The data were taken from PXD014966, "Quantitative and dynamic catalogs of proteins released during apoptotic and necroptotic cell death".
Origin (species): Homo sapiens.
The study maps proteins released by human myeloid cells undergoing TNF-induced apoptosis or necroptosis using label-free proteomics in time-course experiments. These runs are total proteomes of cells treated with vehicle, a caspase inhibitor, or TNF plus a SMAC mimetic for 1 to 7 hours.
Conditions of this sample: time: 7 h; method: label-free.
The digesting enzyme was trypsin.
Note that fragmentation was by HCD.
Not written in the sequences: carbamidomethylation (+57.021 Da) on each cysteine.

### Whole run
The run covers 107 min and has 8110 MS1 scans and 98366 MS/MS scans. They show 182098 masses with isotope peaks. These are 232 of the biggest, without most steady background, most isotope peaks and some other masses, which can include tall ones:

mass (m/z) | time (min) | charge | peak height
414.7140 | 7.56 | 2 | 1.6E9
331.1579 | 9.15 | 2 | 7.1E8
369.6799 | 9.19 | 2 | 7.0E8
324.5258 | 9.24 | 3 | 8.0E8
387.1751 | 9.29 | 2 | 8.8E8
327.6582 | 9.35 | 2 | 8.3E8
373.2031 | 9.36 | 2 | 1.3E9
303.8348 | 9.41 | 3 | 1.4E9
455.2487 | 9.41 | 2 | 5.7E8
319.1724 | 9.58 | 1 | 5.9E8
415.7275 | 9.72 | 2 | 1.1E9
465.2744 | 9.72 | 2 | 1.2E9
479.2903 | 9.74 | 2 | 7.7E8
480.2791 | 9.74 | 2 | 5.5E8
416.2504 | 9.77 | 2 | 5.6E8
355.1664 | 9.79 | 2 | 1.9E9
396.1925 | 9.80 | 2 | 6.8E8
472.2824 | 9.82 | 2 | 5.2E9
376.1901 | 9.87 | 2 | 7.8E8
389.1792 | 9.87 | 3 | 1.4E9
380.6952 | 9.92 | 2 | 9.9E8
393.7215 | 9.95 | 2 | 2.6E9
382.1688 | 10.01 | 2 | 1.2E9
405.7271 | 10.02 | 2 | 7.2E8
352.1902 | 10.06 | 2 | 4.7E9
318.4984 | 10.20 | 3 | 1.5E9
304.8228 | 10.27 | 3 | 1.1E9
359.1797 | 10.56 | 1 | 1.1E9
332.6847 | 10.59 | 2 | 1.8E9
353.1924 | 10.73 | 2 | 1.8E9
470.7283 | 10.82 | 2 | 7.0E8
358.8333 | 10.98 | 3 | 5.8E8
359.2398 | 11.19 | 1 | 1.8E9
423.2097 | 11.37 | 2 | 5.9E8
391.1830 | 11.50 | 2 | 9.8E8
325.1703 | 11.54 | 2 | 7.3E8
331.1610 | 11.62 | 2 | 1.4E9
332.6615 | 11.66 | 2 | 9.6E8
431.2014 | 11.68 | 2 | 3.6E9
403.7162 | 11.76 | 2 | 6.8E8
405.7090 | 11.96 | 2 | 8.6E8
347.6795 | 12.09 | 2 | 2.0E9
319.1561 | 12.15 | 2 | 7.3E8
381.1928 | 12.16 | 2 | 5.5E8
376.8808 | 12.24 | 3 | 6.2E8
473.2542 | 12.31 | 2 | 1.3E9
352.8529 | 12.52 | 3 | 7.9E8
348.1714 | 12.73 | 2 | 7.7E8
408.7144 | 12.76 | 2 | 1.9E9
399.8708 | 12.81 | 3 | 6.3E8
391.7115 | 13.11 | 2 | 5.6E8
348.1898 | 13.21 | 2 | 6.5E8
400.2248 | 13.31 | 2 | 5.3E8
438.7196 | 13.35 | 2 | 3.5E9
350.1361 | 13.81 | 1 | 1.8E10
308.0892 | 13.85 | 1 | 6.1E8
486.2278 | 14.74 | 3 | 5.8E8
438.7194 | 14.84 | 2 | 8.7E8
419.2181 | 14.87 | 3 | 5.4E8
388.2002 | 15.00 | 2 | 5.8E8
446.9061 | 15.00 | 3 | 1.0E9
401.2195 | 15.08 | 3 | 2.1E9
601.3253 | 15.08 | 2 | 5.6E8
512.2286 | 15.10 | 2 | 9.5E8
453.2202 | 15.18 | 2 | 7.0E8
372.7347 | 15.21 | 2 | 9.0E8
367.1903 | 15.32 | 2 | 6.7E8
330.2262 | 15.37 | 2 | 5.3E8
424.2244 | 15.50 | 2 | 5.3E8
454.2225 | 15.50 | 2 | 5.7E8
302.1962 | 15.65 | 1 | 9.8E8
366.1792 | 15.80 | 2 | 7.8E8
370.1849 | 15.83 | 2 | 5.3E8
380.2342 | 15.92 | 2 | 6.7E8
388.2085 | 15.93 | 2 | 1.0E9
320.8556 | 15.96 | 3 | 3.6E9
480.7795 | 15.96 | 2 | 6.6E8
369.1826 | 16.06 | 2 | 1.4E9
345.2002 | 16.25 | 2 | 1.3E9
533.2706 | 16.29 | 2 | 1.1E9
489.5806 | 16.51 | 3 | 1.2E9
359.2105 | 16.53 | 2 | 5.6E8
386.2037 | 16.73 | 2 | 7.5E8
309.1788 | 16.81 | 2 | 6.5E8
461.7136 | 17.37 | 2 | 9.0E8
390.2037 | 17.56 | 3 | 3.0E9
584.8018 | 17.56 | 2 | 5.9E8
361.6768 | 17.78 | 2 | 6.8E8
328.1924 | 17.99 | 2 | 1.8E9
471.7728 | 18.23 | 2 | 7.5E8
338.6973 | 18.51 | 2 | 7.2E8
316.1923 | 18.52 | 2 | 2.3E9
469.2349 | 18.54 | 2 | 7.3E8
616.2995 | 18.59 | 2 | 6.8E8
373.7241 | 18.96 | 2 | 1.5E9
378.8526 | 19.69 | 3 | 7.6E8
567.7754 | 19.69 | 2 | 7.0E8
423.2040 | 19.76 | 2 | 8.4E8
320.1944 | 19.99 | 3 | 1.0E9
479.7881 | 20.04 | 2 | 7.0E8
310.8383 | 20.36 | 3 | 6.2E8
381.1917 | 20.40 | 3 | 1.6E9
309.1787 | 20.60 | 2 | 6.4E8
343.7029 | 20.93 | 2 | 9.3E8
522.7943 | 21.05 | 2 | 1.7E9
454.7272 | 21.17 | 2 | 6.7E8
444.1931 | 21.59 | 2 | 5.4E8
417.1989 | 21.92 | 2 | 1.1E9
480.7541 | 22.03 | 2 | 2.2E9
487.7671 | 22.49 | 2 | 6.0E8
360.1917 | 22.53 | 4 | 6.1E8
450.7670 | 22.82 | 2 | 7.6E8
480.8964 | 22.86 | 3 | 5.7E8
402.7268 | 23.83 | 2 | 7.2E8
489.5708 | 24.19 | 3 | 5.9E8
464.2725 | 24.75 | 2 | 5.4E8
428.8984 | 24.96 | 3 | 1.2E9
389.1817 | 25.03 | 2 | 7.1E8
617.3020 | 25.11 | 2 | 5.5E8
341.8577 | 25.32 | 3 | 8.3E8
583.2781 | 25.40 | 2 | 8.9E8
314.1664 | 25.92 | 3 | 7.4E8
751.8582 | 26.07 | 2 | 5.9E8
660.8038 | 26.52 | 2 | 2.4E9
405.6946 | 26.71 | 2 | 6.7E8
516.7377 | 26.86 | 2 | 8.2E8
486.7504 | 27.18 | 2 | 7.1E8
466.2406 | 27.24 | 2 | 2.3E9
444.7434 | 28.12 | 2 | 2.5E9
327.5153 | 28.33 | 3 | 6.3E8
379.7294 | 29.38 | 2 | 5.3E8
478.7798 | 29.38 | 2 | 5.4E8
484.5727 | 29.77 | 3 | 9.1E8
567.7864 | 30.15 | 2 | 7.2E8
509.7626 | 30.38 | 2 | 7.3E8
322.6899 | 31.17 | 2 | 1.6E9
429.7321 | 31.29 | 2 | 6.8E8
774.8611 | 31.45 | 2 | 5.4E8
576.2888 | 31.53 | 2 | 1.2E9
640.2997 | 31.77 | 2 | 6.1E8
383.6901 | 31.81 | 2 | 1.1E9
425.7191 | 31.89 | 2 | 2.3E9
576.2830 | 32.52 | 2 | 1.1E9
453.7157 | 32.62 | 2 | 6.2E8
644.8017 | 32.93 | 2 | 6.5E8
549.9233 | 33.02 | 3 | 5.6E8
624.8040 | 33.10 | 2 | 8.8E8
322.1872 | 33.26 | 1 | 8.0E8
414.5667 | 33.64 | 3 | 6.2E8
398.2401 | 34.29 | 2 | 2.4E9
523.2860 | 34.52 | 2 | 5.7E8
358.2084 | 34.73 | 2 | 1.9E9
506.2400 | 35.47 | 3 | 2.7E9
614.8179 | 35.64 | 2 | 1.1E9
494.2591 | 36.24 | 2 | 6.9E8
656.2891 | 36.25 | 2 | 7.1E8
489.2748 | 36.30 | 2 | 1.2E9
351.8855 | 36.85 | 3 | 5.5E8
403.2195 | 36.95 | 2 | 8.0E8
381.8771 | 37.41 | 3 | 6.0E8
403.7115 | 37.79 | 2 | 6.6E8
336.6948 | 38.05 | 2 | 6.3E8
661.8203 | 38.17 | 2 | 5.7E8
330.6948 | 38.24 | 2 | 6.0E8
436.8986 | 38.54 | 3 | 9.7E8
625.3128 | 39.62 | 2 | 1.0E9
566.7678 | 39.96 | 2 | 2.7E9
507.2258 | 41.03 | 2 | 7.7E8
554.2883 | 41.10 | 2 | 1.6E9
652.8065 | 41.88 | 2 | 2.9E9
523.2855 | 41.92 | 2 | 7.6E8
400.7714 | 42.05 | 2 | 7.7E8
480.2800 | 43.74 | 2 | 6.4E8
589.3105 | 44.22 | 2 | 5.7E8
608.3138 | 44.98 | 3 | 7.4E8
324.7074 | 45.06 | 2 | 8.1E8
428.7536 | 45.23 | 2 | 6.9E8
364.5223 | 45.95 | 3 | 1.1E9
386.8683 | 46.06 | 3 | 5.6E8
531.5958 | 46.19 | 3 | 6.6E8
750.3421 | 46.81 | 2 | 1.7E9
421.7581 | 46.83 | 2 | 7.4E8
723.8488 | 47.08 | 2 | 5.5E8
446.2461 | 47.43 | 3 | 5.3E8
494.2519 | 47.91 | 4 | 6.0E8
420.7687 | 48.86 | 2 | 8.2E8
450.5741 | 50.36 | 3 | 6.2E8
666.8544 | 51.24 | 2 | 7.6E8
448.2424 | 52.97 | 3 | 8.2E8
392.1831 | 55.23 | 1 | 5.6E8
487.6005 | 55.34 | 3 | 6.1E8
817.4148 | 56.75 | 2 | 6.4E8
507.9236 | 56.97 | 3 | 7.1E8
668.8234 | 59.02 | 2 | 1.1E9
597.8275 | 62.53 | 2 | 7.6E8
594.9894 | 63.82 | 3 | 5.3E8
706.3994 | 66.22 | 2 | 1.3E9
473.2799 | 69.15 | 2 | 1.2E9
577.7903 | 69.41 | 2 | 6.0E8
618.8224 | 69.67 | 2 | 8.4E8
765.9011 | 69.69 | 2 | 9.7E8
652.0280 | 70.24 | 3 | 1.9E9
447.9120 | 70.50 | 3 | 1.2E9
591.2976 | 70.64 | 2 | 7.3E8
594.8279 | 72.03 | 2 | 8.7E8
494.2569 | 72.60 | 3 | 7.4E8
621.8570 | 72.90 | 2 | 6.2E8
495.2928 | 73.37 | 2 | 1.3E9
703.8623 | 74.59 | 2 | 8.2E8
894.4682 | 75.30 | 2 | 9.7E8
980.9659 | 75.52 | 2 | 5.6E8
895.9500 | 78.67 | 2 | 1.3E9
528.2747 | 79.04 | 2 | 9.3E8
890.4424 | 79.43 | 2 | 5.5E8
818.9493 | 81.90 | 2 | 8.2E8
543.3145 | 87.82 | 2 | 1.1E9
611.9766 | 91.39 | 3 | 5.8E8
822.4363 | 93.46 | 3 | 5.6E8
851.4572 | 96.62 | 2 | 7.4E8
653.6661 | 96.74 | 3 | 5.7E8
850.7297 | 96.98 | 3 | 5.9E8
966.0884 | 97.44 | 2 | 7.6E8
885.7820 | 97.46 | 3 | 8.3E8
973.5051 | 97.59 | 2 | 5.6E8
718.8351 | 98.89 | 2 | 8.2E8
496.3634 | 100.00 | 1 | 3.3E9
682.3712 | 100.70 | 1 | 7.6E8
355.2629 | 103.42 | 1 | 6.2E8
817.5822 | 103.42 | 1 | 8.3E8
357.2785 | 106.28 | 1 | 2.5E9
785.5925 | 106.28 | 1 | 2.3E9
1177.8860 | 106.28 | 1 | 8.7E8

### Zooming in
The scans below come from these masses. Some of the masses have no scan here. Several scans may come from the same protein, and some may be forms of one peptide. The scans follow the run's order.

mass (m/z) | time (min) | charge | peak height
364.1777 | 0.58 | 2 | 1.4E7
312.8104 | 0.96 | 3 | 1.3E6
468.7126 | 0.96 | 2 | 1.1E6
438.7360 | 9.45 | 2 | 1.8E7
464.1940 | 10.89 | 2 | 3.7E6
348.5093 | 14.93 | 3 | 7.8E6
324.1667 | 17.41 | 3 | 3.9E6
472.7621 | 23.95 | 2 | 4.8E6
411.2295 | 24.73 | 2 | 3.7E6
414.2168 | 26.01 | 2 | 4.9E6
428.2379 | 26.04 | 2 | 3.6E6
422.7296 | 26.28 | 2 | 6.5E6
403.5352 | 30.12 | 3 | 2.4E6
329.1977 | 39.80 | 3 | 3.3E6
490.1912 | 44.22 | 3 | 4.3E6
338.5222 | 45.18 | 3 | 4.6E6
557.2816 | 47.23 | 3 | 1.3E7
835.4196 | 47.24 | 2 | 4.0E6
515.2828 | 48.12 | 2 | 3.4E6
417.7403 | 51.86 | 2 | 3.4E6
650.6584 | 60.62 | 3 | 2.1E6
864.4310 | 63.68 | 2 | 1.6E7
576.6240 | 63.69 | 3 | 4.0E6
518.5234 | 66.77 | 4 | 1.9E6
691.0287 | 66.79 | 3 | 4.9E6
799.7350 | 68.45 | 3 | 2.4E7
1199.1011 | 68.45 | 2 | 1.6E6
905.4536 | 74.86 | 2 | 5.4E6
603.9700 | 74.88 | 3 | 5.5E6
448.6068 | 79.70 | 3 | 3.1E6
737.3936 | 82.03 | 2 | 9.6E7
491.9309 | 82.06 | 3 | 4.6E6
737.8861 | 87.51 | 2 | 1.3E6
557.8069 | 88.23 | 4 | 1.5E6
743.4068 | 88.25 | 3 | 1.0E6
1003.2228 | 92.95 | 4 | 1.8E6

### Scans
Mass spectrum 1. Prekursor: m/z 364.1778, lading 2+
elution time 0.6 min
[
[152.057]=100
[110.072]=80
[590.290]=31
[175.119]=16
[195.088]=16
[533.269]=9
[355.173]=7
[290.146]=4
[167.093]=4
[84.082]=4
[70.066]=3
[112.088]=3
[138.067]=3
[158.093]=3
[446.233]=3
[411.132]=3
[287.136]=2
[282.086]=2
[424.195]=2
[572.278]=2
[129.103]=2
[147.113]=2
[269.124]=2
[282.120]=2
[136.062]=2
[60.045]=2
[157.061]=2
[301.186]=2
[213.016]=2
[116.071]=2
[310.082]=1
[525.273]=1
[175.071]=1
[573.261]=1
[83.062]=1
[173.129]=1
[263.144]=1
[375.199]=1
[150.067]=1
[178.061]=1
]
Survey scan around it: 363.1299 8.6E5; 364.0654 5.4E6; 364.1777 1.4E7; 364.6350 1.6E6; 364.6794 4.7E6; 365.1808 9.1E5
What each peak is:
| m/z | ion |
|---|---|
| 175.119 | y1 +R |
| 375.199 | y3 +AE |
| 446.233 | y4 +A |
| 533.269 | y5 +S |
| 590.290 | y6 +G |
| 195.088 | b2 +HG |
| 282.120 | b3 +S |
| 424.195 | b5 +AA |
| 158.093 | y1-17 |
| 287.136 | y2-17 |
| 572.278 | y6-18 |
| 573.261 | y6-17 |
| 167.093 | a2 |
| 355.173 | prec-18^2 |
| 60.045 | immonium S |
| 110.072 | immonium H |
| 112.088 | immonium R-17 |
Best candidate: HGSAAER, firm, 99%

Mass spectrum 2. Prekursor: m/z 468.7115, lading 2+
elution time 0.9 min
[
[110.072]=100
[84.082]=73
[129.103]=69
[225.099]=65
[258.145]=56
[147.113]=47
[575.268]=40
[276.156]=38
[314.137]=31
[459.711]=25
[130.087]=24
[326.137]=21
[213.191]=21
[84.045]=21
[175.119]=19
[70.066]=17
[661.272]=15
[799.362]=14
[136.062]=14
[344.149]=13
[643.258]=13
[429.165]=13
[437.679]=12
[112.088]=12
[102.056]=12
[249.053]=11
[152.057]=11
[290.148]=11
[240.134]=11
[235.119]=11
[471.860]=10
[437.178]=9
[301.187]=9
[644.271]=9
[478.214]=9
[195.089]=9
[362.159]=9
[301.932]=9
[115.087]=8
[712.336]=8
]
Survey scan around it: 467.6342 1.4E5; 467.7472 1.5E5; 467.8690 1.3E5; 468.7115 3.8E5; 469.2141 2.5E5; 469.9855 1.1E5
What each peak is:
| m/z | ion |
|---|---|
| 147.113 | y1 +K |
| 276.156 | y2 +E |
| 478.214 | y4 +SD |
| 575.268 | y5 +P |
| 712.336 | y6 +H |
| 799.362 | y7 +S |
| 225.099 | b2 +HS |
| 362.159 | b3 +H |
| 661.272 | b6 +PSD |
| 129.103 | y1-18 |
| 130.087 | y1-17 |
| 258.145 | y2-18 |
| 344.149 | b3-18 |
| 643.258 | b6-18 |
| 459.711 | prec-18^2 |
| 235.119 | int. HP |
| 429.165 | int. PSDE |
| 437.178 | int. HPSD |
| 70.066 | immonium P |
| 84.045 | immonium E-18 |
| 84.082 | immonium K-17 |
| 102.056 | immonium E |
| 110.072 | immonium H |
Best candidate: HSHPSDEK, firm, 99%

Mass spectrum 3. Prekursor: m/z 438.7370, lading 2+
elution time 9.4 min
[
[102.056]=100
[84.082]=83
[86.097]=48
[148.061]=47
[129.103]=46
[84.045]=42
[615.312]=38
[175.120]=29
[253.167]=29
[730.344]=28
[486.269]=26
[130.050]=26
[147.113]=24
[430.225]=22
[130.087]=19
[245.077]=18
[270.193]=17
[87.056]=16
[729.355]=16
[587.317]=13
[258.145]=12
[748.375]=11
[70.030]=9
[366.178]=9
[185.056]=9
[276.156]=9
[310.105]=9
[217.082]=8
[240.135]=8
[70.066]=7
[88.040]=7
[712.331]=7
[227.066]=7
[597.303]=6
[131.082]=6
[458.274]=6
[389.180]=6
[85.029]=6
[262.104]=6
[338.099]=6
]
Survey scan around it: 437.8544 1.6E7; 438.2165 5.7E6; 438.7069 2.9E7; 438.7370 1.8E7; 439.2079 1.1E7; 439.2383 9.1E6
What each peak is:
| m/z | ion |
|---|---|
| 147.113 | y1 +K |
| 276.156 | y2 +E |
| 258.145 | b2 +EK |
| 129.103 | y1-18 |
| 130.087 | y1-17 |
| 240.135 | b2-18 |
| 102.056 | a1 |
| 430.225 | prec-17^2 |
| 84.045 | immonium E-18 |
| 84.082 | immonium K-17 |
| 86.097 | immonium L/I |
Best candidate: EKETLEK, tentative, 40% / KETIEEK, speculative, 15%

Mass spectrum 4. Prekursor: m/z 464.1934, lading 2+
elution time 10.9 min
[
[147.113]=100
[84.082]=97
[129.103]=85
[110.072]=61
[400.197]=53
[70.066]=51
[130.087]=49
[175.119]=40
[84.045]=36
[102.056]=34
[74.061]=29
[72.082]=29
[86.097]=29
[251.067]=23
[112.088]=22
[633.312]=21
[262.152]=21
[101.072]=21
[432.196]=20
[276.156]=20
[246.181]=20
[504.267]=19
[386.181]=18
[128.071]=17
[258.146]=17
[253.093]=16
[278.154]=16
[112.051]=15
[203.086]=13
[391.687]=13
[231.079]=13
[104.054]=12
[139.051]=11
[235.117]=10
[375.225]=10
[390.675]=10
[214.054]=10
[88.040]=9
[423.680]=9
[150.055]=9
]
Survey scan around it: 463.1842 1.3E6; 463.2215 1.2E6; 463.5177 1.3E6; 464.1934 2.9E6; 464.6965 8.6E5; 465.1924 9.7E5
What each peak is:
| m/z | ion |
|---|---|
| 147.113 | y1 +K |
| 276.156 | y2 +E |
| 375.225 | y3 +V |
| 504.267 | y4 +E |
| 633.312 | y5 +E |
| 390.675 | y6^2 +M[+15.9949] |
| 129.103 | y1-18 |
| 130.087 | y1-17 |
| 258.146 | y2-18 |
| 231.079 | b2-64 |
| 432.196 | prec-64^2 |
| 72.082 | immonium V |
| 84.045 | immonium E-18 |
| 84.082 | immonium K-17 |
| 102.056 | immonium E |
| 104.054 | immonium M |
Best candidate: M[+15.9949]M[+15.9949]EEVEK, firm, 99%

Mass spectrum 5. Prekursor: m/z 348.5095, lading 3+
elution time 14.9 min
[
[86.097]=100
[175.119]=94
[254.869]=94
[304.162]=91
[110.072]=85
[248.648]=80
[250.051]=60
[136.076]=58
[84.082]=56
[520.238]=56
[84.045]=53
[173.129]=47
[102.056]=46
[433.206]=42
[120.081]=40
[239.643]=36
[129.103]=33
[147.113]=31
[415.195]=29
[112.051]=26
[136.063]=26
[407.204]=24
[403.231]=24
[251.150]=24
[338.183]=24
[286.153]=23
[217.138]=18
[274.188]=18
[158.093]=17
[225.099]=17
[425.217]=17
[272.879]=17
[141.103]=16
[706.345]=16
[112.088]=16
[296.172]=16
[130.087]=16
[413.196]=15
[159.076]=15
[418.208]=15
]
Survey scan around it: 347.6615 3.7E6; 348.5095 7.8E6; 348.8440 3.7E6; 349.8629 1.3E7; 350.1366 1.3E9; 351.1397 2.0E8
What each peak is:
| m/z | ion |
|---|---|
| 175.119 | y1 +R |
| 304.162 | y2 +E |
| 433.206 | y3 +E |
| 520.238 | y4 +S |
| 706.345 | y6 +SV |
| 338.183 | b3 +SLH |
| 425.217 | b4 +S |
| 158.093 | y1-17 |
| 286.153 | y2-18 |
| 415.195 | y3-18 |
| 413.196 | y7-18^2 |
| 407.204 | b4-18 |
| 173.129 | a2 |
| 225.099 | int. HS |
| 251.150 | int. LH |
| 84.045 | immonium E-18 |
| 86.097 | immonium L/I |
| 102.056 | immonium E |
| 110.072 | immonium H |
| 112.088 | immonium R-17 |
Best candidate: SLHSVSEER, firm, 99%

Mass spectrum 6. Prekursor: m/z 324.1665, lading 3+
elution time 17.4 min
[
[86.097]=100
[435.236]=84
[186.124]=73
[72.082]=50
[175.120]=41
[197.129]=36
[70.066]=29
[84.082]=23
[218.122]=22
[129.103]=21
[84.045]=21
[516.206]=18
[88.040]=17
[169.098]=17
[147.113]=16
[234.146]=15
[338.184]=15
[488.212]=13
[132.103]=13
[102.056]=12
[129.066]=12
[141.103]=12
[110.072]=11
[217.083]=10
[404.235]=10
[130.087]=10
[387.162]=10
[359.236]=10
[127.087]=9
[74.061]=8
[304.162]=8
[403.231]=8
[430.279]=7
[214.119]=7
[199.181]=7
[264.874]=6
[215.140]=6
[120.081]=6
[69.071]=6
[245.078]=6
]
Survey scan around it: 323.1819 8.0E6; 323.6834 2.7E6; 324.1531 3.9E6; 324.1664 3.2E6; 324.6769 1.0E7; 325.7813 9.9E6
What each peak is:
| m/z | ion |
|---|---|
| 147.113 | y1 +K |
| 74.061 | y1^2 |
| 234.146 | y2 +S |
| 129.103 | y1-18 |
| 130.087 | y1-17 |
| 102.056 | a1 |
| 215.140 | a2 |
| 338.184 | int. IHS |
| 84.045 | immonium E-18 |
| 84.082 | immonium K-17 |
| 86.097 | immonium L/I |
| 88.040 | immonium D |
| 110.072 | immonium H |
Best candidate: EIDEIHSK, speculative, 35%

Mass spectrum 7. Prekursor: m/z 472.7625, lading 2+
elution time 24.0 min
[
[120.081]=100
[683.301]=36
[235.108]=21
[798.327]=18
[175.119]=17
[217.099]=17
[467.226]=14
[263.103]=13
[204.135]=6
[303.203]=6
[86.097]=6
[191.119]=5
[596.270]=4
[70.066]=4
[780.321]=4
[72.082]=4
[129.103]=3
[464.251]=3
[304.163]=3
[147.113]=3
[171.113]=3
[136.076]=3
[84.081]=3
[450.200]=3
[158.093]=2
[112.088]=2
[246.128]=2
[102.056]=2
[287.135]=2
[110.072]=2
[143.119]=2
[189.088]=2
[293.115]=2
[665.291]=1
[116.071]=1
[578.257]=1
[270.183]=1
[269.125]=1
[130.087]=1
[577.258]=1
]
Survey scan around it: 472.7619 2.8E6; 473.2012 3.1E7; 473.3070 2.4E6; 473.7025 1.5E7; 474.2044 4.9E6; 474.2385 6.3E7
What each peak is:
| m/z | ion |
|---|---|
| 175.119 | y1 +R |
| 304.163 | y2 +E |
| 158.093 | y1-17 |
| 287.135 | y2-17 |
| 464.251 | prec-17^2 |
| 86.097 | immonium L/I |
| 102.056 | immonium E |
| 112.088 | immonium R-17 |
Best candidate: RLEELER, fair, 65% / RIEELER, speculative, 25%

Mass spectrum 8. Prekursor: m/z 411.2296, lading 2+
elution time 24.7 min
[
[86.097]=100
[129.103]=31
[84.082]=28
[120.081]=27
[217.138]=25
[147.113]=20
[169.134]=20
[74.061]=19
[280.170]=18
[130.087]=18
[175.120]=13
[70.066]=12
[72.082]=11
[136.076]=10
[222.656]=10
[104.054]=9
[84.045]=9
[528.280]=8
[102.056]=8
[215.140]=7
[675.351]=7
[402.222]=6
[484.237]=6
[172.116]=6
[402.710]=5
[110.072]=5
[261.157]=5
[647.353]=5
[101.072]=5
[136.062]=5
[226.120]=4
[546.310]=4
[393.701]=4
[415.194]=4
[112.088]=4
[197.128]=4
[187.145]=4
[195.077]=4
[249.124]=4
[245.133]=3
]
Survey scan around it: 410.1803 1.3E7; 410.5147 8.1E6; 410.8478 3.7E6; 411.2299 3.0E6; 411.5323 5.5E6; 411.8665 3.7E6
What each peak is: none made
Best candidate: no confident match

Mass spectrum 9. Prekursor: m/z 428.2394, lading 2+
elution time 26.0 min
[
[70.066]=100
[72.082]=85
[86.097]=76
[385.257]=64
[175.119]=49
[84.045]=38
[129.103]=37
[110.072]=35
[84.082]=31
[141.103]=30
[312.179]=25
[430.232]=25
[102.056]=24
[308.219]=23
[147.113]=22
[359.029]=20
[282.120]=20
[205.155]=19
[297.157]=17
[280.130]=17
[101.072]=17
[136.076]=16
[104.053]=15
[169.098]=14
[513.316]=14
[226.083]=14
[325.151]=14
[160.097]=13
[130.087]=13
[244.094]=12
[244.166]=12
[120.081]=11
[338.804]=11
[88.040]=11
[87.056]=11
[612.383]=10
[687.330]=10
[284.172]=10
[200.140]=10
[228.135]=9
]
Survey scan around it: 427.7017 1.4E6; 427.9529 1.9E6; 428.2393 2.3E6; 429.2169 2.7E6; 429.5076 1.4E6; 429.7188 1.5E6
What each peak is:
| m/z | ion |
|---|---|
| 175.119 | y1 +R |
| 385.257 | y3 +PL |
| 513.316 | y4 +Q |
| 612.383 | y5 +V |
| 244.094 | b2 +EN |
| 226.083 | b2-18 |
| 325.151 | b3-18 |
| 102.056 | a1 |
| 200.140 | int. VQ-28 |
| 228.135 | int. VQ |
| 70.066 | immonium P |
| 72.082 | immonium V |
| 84.045 | immonium E-18 |
| 86.097 | immonium L/I |
| 87.056 | immonium N |
| 101.072 | immonium Q |
Best candidate: ENVQPLR, firm, 98%

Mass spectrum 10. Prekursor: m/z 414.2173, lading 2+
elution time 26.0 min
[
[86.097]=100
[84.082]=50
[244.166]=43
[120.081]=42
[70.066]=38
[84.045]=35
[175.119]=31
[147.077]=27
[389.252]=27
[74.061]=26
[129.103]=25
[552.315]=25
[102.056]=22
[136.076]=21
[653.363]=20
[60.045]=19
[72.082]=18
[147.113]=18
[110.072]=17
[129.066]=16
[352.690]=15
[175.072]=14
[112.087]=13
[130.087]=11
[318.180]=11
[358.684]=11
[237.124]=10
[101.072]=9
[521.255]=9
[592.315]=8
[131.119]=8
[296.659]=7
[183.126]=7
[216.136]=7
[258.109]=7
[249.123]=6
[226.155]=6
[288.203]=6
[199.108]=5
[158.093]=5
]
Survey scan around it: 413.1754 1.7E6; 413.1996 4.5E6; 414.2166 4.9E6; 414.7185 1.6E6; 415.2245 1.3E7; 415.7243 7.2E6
What each peak is:
| m/z | ion |
|---|---|
| 175.119 | y1 +R |
| 288.203 | y2 +L |
| 389.252 | y3 +T |
| 552.315 | y4 +Y |
| 653.363 | y5 +T |
| 175.072 | b2 +SS |
| 158.093 | y1-17 |
| 318.180 | y5-18^2 |
| 258.109 | b3-18 |
| 60.045 | a1 |
| 147.077 | a2 |
| 74.061 | immonium T |
| 86.097 | immonium L/I |
| 112.087 | immonium R-17 |
| 136.076 | immonium Y |
Best candidate: SSTYTLR, firm, 98%

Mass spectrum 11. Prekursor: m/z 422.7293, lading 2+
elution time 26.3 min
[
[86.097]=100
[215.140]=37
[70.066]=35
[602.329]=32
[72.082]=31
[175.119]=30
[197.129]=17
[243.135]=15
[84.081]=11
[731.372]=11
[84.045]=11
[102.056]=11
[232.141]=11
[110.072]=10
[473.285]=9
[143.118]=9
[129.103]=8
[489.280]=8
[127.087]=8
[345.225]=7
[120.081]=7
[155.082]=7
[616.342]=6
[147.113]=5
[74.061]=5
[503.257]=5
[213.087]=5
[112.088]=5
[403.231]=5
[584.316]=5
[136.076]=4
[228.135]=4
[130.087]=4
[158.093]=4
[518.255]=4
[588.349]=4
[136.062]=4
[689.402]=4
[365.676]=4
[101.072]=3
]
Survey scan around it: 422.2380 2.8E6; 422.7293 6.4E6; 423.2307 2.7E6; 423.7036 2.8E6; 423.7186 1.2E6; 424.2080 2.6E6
What each peak is:
| m/z | ion |
|---|---|
| 175.119 | y1 +R |
| 232.141 | y2 +G |
| 345.225 | y3 +L |
| 473.285 | y4 +Q |
| 602.329 | y5 +E |
| 731.372 | y6 +E |
| 243.135 | b2 +LE |
| 158.093 | y1-17 |
| 584.316 | y5-18 |
| 215.140 | a2 |
| 84.045 | immonium E-18 |
| 86.097 | immonium L/I |
| 101.072 | immonium Q |
| 102.056 | immonium E |
| 112.088 | immonium R-17 |
Best candidate: LEEQLGR, fair, 75% / ELEQLGR, speculative, 20%

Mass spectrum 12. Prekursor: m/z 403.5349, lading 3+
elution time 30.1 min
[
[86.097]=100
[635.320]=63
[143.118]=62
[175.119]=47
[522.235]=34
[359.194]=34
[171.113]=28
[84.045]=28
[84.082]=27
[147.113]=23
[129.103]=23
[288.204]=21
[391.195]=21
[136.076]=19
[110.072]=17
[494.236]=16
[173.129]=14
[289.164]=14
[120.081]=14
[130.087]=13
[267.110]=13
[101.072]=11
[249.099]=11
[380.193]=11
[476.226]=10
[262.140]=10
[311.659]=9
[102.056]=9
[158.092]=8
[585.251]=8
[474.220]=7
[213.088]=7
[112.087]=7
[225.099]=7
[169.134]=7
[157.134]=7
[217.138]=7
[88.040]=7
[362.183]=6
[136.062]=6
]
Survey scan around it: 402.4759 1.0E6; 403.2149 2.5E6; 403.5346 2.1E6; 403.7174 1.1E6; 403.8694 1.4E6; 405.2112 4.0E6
What each peak is:
| m/z | ion |
|---|---|
| 147.113 | y1 +K |
| 262.140 | y2 +D |
| 359.194 | y3 +P |
| 474.220 | y4 +D |
| 267.110 | b2 +EH |
| 380.193 | b3 +L |
| 494.236 | b4 +N |
| 129.103 | y1-18 |
| 130.087 | y1-17 |
| 585.251 | y5-17 |
| 249.099 | b2-18 |
| 362.183 | b3-18 |
| 476.226 | b4-18 |
| 102.056 | a1 |
| 84.045 | immonium E-18 |
| 84.082 | immonium K-17 |
| 86.097 | immonium L/I |
| 88.040 | immonium D |
| 101.072 | immonium Q |
| 110.072 | immonium H |
Best candidate: EHLNIQDPDK, firm, 99%

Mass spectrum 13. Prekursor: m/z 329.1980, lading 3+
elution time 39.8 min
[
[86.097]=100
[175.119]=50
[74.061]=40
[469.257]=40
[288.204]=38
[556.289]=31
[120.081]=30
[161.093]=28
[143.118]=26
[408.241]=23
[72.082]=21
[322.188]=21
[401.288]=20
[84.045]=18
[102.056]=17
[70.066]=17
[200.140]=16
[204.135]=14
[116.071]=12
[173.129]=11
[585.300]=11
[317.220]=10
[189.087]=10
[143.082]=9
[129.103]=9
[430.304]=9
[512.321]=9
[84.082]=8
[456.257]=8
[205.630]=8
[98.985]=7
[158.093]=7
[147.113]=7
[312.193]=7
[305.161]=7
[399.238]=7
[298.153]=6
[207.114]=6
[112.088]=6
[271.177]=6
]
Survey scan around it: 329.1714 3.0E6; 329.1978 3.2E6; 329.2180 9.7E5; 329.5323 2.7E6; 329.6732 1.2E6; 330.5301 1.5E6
What each peak is:
| m/z | ion |
|---|---|
| 175.119 | y1 +R |
| 288.204 | y2 +I |
| 401.288 | y3 +I |
| 408.241 | y6^2 +REE |
| 456.257 | b4 |
| 585.300 | b5 +E |
| 158.093 | y1-17 |
| 271.177 | y2-17 |
| 512.321 | y4-18 |
| 399.238 | y6-18^2 |
| 143.118 | a2 |
| 84.045 | immonium E-18 |
| 86.097 | immonium L/I |
| 102.056 | immonium E |
| 112.088 | immonium R-17 |
Best candidate: GLREEIIR, speculative, 35% / GLREEILR, speculative, 35% / ERAVELLR, speculative, 30%

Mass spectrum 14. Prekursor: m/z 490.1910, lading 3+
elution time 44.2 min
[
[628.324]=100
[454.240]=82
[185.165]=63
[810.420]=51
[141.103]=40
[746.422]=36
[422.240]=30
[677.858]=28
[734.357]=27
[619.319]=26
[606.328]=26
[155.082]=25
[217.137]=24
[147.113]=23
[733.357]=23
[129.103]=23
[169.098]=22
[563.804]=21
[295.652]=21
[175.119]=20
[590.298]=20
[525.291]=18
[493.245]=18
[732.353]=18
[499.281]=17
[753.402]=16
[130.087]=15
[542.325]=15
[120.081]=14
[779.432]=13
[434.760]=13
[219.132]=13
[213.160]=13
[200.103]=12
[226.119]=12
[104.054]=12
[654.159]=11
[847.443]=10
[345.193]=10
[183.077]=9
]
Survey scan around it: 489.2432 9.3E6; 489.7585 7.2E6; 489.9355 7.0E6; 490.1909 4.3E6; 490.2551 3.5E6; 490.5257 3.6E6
What each peak is:
| m/z | ion |
|---|---|
| 147.113 | y1 +K |
| 493.245 | y5 |
| 590.298 | y6 +P |
| 295.652 | y6^2 |
| 654.159 | b5 |
| 129.103 | y1-18 |
| 130.087 | y1-17 |
| 104.054 | immonium M |
Best candidate: DQDLEPGAPSMGAK plus an iron(III) ion in place of three protons (+52.911 Da), site not determined, tentative, 40%

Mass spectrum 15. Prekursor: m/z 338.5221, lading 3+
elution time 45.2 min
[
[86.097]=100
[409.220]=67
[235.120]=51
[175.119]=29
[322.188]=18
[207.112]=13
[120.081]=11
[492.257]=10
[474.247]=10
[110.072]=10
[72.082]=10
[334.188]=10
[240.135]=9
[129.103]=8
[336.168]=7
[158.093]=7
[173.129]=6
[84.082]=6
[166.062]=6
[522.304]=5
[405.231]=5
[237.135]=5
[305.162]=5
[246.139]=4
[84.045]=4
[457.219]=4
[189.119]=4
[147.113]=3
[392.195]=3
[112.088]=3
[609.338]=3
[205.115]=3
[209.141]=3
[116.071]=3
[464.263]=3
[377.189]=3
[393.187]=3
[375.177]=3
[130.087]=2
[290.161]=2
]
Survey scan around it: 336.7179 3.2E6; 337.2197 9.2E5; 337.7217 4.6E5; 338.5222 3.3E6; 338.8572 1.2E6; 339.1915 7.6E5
What each peak is:
| m/z | ion |
|---|---|
| 175.119 | y1 +R |
| 322.188 | y2 +F |
| 409.220 | y3 +S |
| 205.115 | y3^2 |
| 522.304 | y4 +L |
| 609.338 | y5 +S |
| 235.120 | b2 +PH |
| 334.188 | b3 +V |
| 492.257 | b5 +AS |
| 158.093 | y1-17 |
| 305.162 | y2-17 |
| 392.195 | y3-17 |
| 474.247 | b5-18 |
| 464.263 | a5 |
| 209.141 | int. HV-28 |
| 237.135 | int. HV |
| 72.082 | immonium V |
| 86.097 | immonium L/I |
| 110.072 | immonium H |
| 112.088 | immonium R-17 |
| 120.081 | immonium F |
Best candidate: PHVASLSFR, firm, 99%

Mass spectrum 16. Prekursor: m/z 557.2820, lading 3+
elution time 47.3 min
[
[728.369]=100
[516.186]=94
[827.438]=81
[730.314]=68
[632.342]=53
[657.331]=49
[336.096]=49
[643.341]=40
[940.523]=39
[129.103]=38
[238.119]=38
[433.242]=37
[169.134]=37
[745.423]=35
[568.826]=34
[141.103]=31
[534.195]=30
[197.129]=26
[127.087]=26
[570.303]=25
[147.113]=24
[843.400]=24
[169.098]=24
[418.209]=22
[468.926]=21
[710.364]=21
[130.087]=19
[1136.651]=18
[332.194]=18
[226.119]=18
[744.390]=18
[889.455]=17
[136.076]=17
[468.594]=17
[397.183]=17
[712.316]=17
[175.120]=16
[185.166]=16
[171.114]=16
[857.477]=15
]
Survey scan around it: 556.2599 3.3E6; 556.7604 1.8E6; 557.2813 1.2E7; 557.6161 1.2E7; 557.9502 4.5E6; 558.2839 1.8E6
What each peak is:
| m/z | ion |
|---|---|
| 147.113 | y1 +K |
| 728.369 | y6 |
| 827.438 | y7 +V |
| 940.523 | y8 +I |
| 169.098 | b2 +PA |
| 730.314 | b8 |
| 843.400 | b9 +I |
| 129.103 | y1-18 |
| 130.087 | y1-17 |
| 710.364 | y6-18 |
| 712.316 | b8-18 |
| 141.103 | a2 |
| 136.076 | immonium Y |
Best candidate: PAFNGGGEIVGYFVDK, good, 90%

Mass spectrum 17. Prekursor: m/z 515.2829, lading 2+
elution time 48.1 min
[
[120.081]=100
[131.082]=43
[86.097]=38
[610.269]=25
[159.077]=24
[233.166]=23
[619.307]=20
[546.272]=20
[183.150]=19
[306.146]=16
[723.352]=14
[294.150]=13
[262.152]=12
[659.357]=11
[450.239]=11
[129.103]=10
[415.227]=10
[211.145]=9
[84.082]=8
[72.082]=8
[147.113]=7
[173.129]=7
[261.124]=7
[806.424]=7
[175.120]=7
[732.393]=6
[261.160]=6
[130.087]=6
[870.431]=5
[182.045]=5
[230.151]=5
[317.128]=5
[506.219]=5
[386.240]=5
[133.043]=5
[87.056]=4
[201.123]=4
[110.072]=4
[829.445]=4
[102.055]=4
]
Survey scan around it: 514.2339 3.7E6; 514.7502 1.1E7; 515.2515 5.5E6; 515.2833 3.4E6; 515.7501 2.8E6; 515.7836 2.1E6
What each peak is:
| m/z | ion |
|---|---|
| 175.120 | y1 +R |
| 262.152 | y2 +S |
| 506.219 | y4 +ED |
| 619.307 | y5 +I |
| 732.393 | y6 +I |
| 829.445 | y7 +P |
| 415.227 | y7^2 |
| 201.123 | b2 +LS |
| 173.129 | a2 |
| 86.097 | immonium L/I |
| 102.055 | immonium E |
Best candidate: LSPIIEDSR, firm, 99%
Likely interfering peptide: SAFLCGVM[+15.9949]K (2+), giving y1 147.113, b2 159.077, y2 294.150, b3 306.146, y4 450.239, y5 610.269, y6 723.352, y7 870.431

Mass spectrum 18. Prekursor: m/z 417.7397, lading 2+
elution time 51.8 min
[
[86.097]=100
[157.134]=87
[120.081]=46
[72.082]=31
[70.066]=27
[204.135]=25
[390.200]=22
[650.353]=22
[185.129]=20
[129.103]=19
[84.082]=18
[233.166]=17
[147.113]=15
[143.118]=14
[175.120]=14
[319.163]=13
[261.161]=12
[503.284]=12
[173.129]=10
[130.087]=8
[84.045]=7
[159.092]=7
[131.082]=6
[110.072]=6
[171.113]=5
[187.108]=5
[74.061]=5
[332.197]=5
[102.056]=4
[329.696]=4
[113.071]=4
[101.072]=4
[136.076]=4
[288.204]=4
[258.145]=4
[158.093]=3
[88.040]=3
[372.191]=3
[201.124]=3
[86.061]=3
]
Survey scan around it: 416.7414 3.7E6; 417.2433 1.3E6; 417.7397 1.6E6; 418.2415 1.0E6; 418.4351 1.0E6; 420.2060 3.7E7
What each peak is:
| m/z | ion |
|---|---|
| 147.113 | y1 +K |
| 204.135 | y2 +G |
| 319.163 | y3 +D |
| 390.200 | y4 +A |
| 503.284 | y5 +L |
| 650.353 | y6 +F |
| 185.129 | b2 +AI |
| 332.197 | b3 +F |
| 129.103 | y1-18 |
| 130.087 | y1-17 |
| 187.108 | y2-17 |
| 372.191 | y4-18 |
| 157.134 | a2 |
| 233.166 | int. IF-28 |
| 261.161 | int. IF |
| 84.082 | immonium K-17 |
| 86.097 | immonium L/I |
| 88.040 | immonium D |
| 120.081 | immonium F |
Best candidate: AIFLADGK, good, 95%

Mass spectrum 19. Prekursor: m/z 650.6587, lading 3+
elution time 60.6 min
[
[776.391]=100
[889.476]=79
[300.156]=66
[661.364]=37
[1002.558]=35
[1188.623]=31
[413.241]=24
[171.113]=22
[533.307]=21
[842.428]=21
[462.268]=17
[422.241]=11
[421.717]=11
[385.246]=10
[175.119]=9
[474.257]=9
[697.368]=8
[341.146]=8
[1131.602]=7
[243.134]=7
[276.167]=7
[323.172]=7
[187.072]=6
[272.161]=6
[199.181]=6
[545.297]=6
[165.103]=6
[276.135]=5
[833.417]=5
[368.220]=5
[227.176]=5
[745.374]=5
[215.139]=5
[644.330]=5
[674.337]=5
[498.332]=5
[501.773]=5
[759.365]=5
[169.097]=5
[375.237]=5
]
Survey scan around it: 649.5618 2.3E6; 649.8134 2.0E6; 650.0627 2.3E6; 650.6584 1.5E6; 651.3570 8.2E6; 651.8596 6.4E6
What each peak is:
| m/z | ion |
|---|---|
| 474.257 | y4 |
| 545.297 | y5 +A |
| 674.337 | y6 +E |
| 745.374 | y7 +A |
| 842.428 | y8 +P |
| 421.717 | y8^2 |
| 276.135 | b2 +FQ |
| 697.368 | b6 |
Best candidate: FQPPQVPDQAPAEAPTEK, good, 90%

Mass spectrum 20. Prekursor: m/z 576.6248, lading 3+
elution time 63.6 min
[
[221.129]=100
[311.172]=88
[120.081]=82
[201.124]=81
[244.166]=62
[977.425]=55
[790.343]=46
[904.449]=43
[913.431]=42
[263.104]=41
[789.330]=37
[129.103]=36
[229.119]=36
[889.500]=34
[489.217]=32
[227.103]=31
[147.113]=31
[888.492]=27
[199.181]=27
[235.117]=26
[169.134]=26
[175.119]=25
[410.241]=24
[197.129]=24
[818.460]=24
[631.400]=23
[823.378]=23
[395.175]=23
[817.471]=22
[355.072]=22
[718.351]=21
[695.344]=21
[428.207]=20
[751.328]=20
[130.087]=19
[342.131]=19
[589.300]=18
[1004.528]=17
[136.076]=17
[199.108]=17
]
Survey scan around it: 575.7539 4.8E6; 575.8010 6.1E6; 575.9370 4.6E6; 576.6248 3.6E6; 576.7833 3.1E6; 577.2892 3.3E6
What each peak is:
| m/z | ion |
|---|---|
| 147.113 | y1 +K |
| 751.328 | y6 |
| 977.425 | y8 +PE |
| 489.217 | y8^2 |
| 229.119 | b2 +EV |
| 129.103 | y1-18 |
| 130.087 | y1-17 |
| 913.431 | y8-64 |
| 201.124 | a2 |
Best candidate: EVIPVNVPEAQEEM[+15.9949]K, good, 90%

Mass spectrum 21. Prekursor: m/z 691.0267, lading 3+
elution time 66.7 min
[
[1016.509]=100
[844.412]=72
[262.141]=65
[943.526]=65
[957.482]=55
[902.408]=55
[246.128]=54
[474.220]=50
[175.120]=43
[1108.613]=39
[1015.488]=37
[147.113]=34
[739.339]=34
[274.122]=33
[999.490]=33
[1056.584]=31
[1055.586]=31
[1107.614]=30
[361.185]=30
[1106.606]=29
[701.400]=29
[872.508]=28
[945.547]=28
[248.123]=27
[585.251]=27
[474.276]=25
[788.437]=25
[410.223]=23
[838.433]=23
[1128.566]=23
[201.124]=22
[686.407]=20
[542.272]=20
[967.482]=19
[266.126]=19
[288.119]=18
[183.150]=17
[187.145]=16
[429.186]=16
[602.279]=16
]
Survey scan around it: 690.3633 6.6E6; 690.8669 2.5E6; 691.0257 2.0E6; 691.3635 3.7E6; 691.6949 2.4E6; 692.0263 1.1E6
What each peak is:
| m/z | ion |
|---|---|
| 147.113 | y1 +K |
| 262.141 | y2 +D |
| 474.220 | y4 +PD |
| 602.279 | y5 +Q |
| 739.339 | y6 +H |
| 902.408 | y7 +Y |
| 1015.488 | y8 +L |
| 1128.566 | y9 +I |
| 585.251 | y5-17 |
| 288.119 | int. TEG |
| 429.186 | int. YHQ |
| 542.272 | int. LYHQ |
Best candidate: KVTEGLTDVILYHQPDDK, good, 90%

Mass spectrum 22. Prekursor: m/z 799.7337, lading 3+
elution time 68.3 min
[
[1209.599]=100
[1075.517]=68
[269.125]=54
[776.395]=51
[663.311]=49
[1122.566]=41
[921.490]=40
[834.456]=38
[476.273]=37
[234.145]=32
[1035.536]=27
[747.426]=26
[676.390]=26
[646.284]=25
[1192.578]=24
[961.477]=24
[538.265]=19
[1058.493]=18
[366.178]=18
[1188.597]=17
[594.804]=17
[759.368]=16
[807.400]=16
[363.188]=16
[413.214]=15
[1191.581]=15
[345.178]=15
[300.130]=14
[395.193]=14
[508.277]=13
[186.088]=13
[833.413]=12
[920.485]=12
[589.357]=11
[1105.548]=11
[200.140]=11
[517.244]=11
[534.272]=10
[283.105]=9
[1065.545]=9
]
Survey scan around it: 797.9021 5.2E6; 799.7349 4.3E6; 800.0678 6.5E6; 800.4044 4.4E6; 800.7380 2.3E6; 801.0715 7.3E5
What each peak is:
| m/z | ion |
|---|---|
| 234.145 | y2 +SK |
| 363.188 | y3 +E |
| 476.273 | y4 +L |
| 589.357 | y5 +I |
| 676.390 | y6 +S |
| 747.426 | y7 +A |
| 834.456 | y8 +S |
| 921.490 | y9 +S |
| 1035.536 | y10 +N |
| 1122.566 | y11 +S |
| 1209.599 | y12 +S |
| 269.125 | b3 +PGN |
| 366.178 | b4 +P |
| 534.272 | b6 +PA |
| 663.311 | b7 +E |
| 776.395 | b8 +I |
| 833.413 | b9 +G |
| 961.477 | b10 +Q |
| 1075.517 | b11 +N |
| 1188.597 | b12 +I |
| 345.178 | y3-18 |
| 1105.548 | y11-17 |
| 1191.581 | y12-18 |
| 1192.578 | y12-17 |
| 517.244 | b6-17 |
| 646.284 | b7-17 |
| 759.368 | b8-17 |
| 1058.493 | b11-17 |
| 186.088 | int. GQ |
| 300.130 | int. GQN |
| 395.193 | int. PPAE |
| 413.214 | int. IGQN |
| 508.277 | int. PPAEI |
Best candidate: PGNPPAEIGQNISSNSSASILESK, firm, 99%

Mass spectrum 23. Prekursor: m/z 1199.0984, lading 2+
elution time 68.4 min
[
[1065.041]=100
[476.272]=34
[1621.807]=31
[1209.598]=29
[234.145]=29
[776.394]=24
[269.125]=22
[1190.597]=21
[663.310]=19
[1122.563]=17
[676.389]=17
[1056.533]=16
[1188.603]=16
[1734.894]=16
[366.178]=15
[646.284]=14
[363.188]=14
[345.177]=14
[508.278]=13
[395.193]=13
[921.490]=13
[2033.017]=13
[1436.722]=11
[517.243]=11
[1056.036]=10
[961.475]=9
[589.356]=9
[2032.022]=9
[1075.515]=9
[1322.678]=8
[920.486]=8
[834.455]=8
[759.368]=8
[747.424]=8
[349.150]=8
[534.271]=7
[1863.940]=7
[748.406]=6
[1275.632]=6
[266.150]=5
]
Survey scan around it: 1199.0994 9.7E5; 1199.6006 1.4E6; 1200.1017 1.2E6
The same neutral mass as scan 22, at another charge and at about the same time. Recurring here: scan 22's y4, y5, y6, y7, y8, y9, y11 and y12.
What each peak is:
| m/z | ion |
|---|---|
| 234.145 | y2 +SK |
| 363.188 | y3 +E |
| 476.272 | y4 +L |
| 589.356 | y5 +I |
| 676.389 | y6 +S |
| 747.424 | y7 +A |
| 834.455 | y8 +S |
| 921.490 | y9 +S |
| 1122.563 | y11 +SN |
| 1209.598 | y12 +S |
| 1322.678 | y13 +I |
| 1436.722 | y14 +N |
| 1621.807 | y16 +GQ |
| 1734.894 | y17 +I |
| 1863.940 | y18 +E |
| 2032.022 | y20 +PA |
| 1065.041 | y21^2 +P |
| 269.125 | b3 +PGN |
| 366.178 | b4 +P |
| 534.271 | b6 +PA |
| 663.310 | b7 +E |
| 776.394 | b8 +I |
| 961.475 | b10 +GQ |
| 1075.515 | b11 +N |
| 1188.603 | b12 +I |
| 1275.632 | b13 +S |
| 345.177 | y3-18 |
| 1056.036 | y21-18^2 |
| 1056.533 | y21-17^2 |
| 349.150 | b4-17 |
| 517.243 | b6-17 |
| 646.284 | b7-17 |
| 759.368 | b8-17 |
| 1190.597 | prec-17^2 |
| 266.150 | int. PPA |
| 395.193 | int. PPAE |
| 508.278 | int. PPAEI |
| 2033.017 | y20 13C |
Best candidate: PGNPPAEIGQNISSNSSASILESK, firm, 99%

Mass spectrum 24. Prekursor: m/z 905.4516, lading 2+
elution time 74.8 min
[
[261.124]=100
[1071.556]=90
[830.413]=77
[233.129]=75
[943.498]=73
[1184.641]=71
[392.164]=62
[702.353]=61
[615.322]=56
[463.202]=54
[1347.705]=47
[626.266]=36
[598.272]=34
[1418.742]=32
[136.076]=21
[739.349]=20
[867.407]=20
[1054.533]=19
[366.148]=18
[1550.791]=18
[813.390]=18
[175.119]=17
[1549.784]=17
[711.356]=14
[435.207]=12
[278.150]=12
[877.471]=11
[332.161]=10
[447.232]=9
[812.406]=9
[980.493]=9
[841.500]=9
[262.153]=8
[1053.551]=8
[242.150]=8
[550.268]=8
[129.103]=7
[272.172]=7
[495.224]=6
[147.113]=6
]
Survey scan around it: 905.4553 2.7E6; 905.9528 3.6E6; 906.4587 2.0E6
What each peak is:
| m/z | ion |
|---|---|
| 175.119 | y1 +R |
| 262.153 | y2 +S |
| 447.232 | y4 +GQ |
| 615.322 | y6 +PA |
| 702.353 | y7 +S |
| 830.413 | y8 +Q |
| 943.498 | y9 +I |
| 1071.556 | y10 +Q |
| 1184.641 | y11 +L |
| 1347.705 | y12 +Y |
| 1418.742 | y13 +A |
| 1549.784 | y14 +M |
| 261.124 | b2 +PY |
| 392.164 | b3 +M |
| 463.202 | b4 +A |
| 626.266 | b5 +Y |
| 739.349 | b6 +L |
| 867.407 | b7 +Q |
| 980.493 | b8 +I |
| 812.406 | y8-18 |
| 813.390 | y8-17 |
| 1053.551 | y10-18 |
| 1054.533 | y10-17 |
| 233.129 | a2 |
| 435.207 | a4 |
| 598.272 | a5 |
| 711.356 | a6 |
| 242.150 | int. LQ |
| 366.148 | int. YMA |
| 136.076 | immonium Y |
| 1550.791 | y14 13C |
Best candidate: PYMAYLQIQSPAGQSR, firm, 99%

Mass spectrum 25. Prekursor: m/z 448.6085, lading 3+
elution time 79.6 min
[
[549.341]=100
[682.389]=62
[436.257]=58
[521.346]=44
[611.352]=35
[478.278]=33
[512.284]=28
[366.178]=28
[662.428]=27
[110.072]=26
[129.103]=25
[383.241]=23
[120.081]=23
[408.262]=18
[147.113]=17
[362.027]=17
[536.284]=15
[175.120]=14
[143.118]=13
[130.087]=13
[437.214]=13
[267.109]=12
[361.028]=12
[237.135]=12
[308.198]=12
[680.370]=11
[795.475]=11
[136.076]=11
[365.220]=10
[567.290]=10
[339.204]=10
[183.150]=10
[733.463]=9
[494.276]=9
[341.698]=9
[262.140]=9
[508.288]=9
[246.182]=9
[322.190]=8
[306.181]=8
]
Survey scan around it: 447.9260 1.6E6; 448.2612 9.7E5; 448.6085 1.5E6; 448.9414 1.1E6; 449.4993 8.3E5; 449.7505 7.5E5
What each peak is:
| m/z | ion |
|---|---|
| 147.113 | y1 +K |
| 246.182 | y2 +V |
| 383.241 | y3 +H |
| 512.284 | y4 +E |
| 611.352 | y5 +V |
| 306.181 | y5^2 |
| 682.389 | y6 +A |
| 341.698 | y6^2 |
| 795.475 | y7 +L |
| 308.198 | b3 +PPL |
| 365.220 | b4 +G |
| 436.257 | b5 +A |
| 549.341 | b6 +L |
| 662.428 | b7 +L |
| 733.463 | b8 +A |
| 129.103 | y1-18 |
| 130.087 | y1-17 |
| 494.276 | y4-18 |
| 408.262 | a5 |
| 521.346 | a6 |
| 237.135 | int. HV |
| 267.109 | int. EH |
| 339.204 | int. PLGA |
| 366.178 | int. VEH |
| 437.214 | int. AVEH |
| 110.072 | immonium H |
Best candidate: PPLGALLAVEHVK, firm, 99%

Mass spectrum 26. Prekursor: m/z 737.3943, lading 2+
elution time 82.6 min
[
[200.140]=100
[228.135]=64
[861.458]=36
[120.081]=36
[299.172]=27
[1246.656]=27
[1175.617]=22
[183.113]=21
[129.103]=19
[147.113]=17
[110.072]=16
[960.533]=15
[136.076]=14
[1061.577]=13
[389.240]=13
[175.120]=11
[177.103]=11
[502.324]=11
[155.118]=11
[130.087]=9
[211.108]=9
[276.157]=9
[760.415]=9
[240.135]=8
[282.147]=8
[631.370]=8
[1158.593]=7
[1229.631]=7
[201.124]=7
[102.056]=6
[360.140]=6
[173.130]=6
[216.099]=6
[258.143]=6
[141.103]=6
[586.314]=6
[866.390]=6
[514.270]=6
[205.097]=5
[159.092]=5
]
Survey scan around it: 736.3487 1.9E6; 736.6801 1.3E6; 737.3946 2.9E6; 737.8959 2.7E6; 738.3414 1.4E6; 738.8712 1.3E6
What each peak is:
| m/z | ion |
|---|---|
| 147.113 | y1 +K |
| 276.157 | y2 +E |
| 389.240 | y3 +L |
| 502.324 | y4 +I |
| 631.370 | y5 +E |
| 760.415 | y6 +E |
| 861.458 | y7 +T |
| 960.533 | y8 +V |
| 1061.577 | y9 +T |
| 1175.617 | y10 +N |
| 1246.656 | y11 +A |
| 228.135 | b2 +NL |
| 299.172 | b3 +A |
| 129.103 | y1-18 |
| 130.087 | y1-17 |
| 258.143 | y2-18 |
| 1158.593 | y10-17 |
| 1229.631 | y11-17 |
| 211.108 | b2-17 |
| 282.147 | b3-17 |
| 200.140 | a2 |
| 173.130 | int. TV-28 |
| 183.113 | int. TV-18 |
| 201.124 | int. TV |
| 216.099 | int. NT |
| 360.140 | int. TEE |
| 102.056 | immonium E |
Best candidate: NLANTVTEEILEK, firm, 99%

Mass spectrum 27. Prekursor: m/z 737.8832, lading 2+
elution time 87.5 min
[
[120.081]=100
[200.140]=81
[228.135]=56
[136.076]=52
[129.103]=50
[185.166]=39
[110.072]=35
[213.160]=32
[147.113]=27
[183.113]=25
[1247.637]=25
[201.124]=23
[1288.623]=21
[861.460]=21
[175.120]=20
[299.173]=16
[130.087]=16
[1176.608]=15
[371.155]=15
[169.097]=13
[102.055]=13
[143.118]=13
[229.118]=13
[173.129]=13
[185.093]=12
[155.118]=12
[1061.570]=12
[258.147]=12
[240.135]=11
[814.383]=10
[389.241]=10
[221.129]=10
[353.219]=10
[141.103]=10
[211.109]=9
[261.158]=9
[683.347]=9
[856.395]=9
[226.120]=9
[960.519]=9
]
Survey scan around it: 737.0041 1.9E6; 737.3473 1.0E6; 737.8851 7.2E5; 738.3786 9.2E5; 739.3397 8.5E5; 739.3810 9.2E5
Compared with scan 26, this peptide measures about 0.98 Da heavier. Recurring here: scan 26's b2, b3, y1, y3, y7 and y9. Moved by the same mass: that scan's y10 to 1176.608, y11 to 1247.637.
What each peak is:
| m/z | ion |
|---|---|
| 147.113 | y1 +K |
| 389.241 | y3 +LE |
| 861.460 | y7 |
| 1061.570 | y9 +TV |
| 1176.608 | y10 +N[+0.9840] |
| 1247.637 | y11 +A |
| 228.135 | b2 +NL |
| 299.173 | b3 +A |
| 129.103 | y1-18 |
| 130.087 | y1-17 |
| 258.147 | y2-18 |
| 211.109 | b2-17 |
| 200.140 | a2 |
| 102.055 | immonium E |
Best candidate: NLAN[+0.9840]TVTEEILEK, firm, 99%

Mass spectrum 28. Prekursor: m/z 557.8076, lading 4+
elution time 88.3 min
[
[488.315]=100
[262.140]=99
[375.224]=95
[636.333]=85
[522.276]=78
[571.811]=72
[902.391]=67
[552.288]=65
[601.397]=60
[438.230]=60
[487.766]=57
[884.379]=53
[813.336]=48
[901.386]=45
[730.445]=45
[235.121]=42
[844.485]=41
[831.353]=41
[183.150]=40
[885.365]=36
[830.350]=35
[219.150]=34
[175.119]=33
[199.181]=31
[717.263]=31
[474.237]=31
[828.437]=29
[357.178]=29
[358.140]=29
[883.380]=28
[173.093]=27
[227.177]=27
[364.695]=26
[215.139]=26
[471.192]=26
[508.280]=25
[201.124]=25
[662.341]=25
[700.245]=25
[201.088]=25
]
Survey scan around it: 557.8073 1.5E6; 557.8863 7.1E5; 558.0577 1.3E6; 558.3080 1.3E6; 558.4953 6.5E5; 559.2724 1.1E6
What each peak is:
| m/z | ion |
|---|---|
| 262.140 | y2 +DK |
| 375.224 | y3 +L |
| 488.315 | y4 +L |
| 601.397 | y5 +L |
| 730.445 | y6 +E |
| 844.485 | y7 +N |
| 522.276 | b9^2 |
| 571.811 | b10^2 +V |
| 636.333 | b11^2 +E |
| 357.178 | int. ELN |
Best candidate: APHKPHEVFVELNELLLDK, firm, 99%

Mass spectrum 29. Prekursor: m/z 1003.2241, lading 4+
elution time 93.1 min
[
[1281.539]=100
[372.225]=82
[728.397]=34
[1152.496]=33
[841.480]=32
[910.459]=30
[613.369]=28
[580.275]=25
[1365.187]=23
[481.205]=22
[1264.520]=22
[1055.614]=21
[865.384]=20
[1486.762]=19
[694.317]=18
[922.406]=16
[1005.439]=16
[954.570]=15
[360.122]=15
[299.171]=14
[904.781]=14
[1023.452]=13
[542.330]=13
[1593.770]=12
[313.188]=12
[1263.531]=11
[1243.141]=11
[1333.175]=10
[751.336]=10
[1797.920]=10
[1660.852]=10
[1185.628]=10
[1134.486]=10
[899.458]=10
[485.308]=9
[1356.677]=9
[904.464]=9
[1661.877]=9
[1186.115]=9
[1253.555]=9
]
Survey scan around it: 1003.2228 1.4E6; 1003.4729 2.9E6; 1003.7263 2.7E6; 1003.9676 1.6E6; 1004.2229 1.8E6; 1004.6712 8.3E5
What each peak is:
| m/z | ion |
|---|---|
| 372.225 | y3 +PQK |
| 485.308 | y4 +L |
| 542.330 | y5 +G |
| 613.369 | y6 +A |
| 728.397 | y7 +D |
| 841.480 | y8 +L |
| 954.570 | y9 +L |
| 1055.614 | y10 +T |
| 1660.852 | y15 |
| 1797.920 | y16 +H |
| 899.458 | y16^2 |
| 1185.628 | y22^2 |
| 1243.141 | y23^2 +D |
| 1365.187 | y25^2 +PM[+15.9949] |
| 910.459 | y25^3 |
| 481.205 | b4 |
| 580.275 | b5 +V |
| 694.317 | b6 +N |
| 751.336 | b7 +G |
| 865.384 | b8 +N |
| 922.406 | b9 +G |
| 1023.452 | b10 +T |
| 1152.496 | b11 +E |
| 1281.539 | b12 +E |
| 1333.175 | y25-64^2 |
| 1356.677 | y25-17^2 |
| 1005.439 | b10-18 |
| 1134.486 | b11-18 |
| 1263.531 | b12-18 |
| 1264.520 | b12-17 |
| 360.122 | int. PM[+15.9949]D |
Best candidate: [+42.0106]-ATEHVNGNGTEEPM[+15.9949]DTTSAVIHSENFQTLLDAGLPQK, firm, 99%

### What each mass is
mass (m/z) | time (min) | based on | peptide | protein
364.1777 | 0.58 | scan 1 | HGSAAER | SF3B4 (or a close relative)
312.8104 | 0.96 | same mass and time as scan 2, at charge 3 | HSHPSDEK | SLC4A2
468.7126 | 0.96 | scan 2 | HSHPSDEK | SLC4A2
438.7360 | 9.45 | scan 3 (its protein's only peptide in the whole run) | EKETLEK (only a guess) | CCDC186, if the peptide is right (rests on one peptide)
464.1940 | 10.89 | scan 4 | M[+15.9949]M[+15.9949]EEVEK | DNAJC2
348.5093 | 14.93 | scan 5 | SLHSVSEER | AHCTF1
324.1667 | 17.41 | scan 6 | EIDEIHSK (only a guess) | RAD18, if the peptide is right
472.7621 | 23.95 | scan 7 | RLEELER (I or L uncertain) | TTN (or a close relative)
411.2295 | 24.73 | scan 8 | unknown | -
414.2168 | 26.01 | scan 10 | SSTYTLR | PTPRC (or a close relative)
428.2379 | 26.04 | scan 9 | ENVQPLR | BUB1B
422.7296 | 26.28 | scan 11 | LEEQLGR (uncertain) | CORO1B, if the peptide is right
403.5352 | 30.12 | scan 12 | EHLNIQDPDK | VIPAS39
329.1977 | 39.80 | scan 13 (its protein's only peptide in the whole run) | GLREEIIR (only a guess) | SYNJ2 (or a close relative), if the peptide is right (rests on one peptide)
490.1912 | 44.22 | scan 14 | DQDLEPGAPSMGAK, carrying an iron(III) ion in place of three protons (+52.911 Da) at an undetermined site (only a guess) | EPRS1, if the peptide is right
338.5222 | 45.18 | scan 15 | PHVASLSFR | SLC4A2 (or a close relative)
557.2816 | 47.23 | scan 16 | PAFNGGGEIVGYFVDK | TTN
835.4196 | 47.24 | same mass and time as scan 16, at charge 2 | PAFNGGGEIVGYFVDK | TTN
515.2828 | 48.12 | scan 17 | LSPIIEDSR | BUB1B
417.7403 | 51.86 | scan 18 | AIFLADGK | CORO1B
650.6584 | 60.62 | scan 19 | FQPPQVPDQAPAEAPTEK | RRP8
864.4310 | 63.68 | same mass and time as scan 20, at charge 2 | EVIPVNVPEAQEEM[+15.9949]K | EPRS1
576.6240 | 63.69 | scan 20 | EVIPVNVPEAQEEM[+15.9949]K | EPRS1
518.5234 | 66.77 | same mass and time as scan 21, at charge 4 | KVTEGLTDVILYHQPDDK | SYNCRIP
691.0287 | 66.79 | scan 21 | KVTEGLTDVILYHQPDDK | SYNCRIP
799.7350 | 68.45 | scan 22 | PGNPPAEIGQNISSNSSASILESK | EPRS1
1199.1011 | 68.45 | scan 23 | PGNPPAEIGQNISSNSSASILESK | EPRS1
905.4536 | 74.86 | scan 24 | PYMAYLQIQSPAGQSR | CTSG
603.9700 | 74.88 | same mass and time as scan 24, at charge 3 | PYMAYLQIQSPAGQSR | CTSG
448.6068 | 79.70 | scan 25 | PPLGALLAVEHVK | EPRS1
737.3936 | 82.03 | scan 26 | NLANTVTEEILEK | SYNCRIP
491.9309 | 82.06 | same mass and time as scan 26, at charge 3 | NLANTVTEEILEK | SYNCRIP
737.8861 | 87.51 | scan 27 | NLAN[+0.9840]TVTEEILEK | SYNCRIP
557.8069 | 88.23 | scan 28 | APHKPHEVFVELNELLLDK | SLC4A2
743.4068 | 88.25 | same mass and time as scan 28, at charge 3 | APHKPHEVFVELNELLLDK | SLC4A2
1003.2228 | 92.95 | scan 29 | [+42.0106]-ATEHVNGNGTEEPM[+15.9949]DTTSAVIHSENFQTLLDAGLPQK | SYNCRIP

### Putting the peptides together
- Scans 2, 15 and 28: 3 peptides of Anion exchange protein 2 (SLC4A2, P04920). These scans cover residues 316-334, 363-371 and 427-434 of its 1241 residues. 1 of the peptides could also come from a close relative.
- Scans 7 and 16: 2 peptides of Titin (TTN, Q8WZ42). These scans cover residues 1815-1821 and 15952-15967 of its 34350 residues. 1 of the peptides could also come from a close relative.
- Scans 9 and 17: 2 peptides of Mitotic checkpoint serine/threonine-protein kinase BUB1 beta (BUB1B, O60566). These scans cover residues 27-33 and 669-677 of its 1050 residues.
- Scans 20, 22, 23 and 25: 3 peptides of Bifunctional glutamate/proline--tRNA ligase (EPRS1, P07814). These scans cover residues 13-25, 514-528 and 801-824 of its 1512 residues. Scan 14 may belong here too.
- Scans 21, 26, 27 and 29: 3 peptides of Heterogeneous nuclear ribonucleoprotein Q (SYNCRIP, O60506). These scans cover residues 2-38, 265-282 and 344-356 of its 623 residues.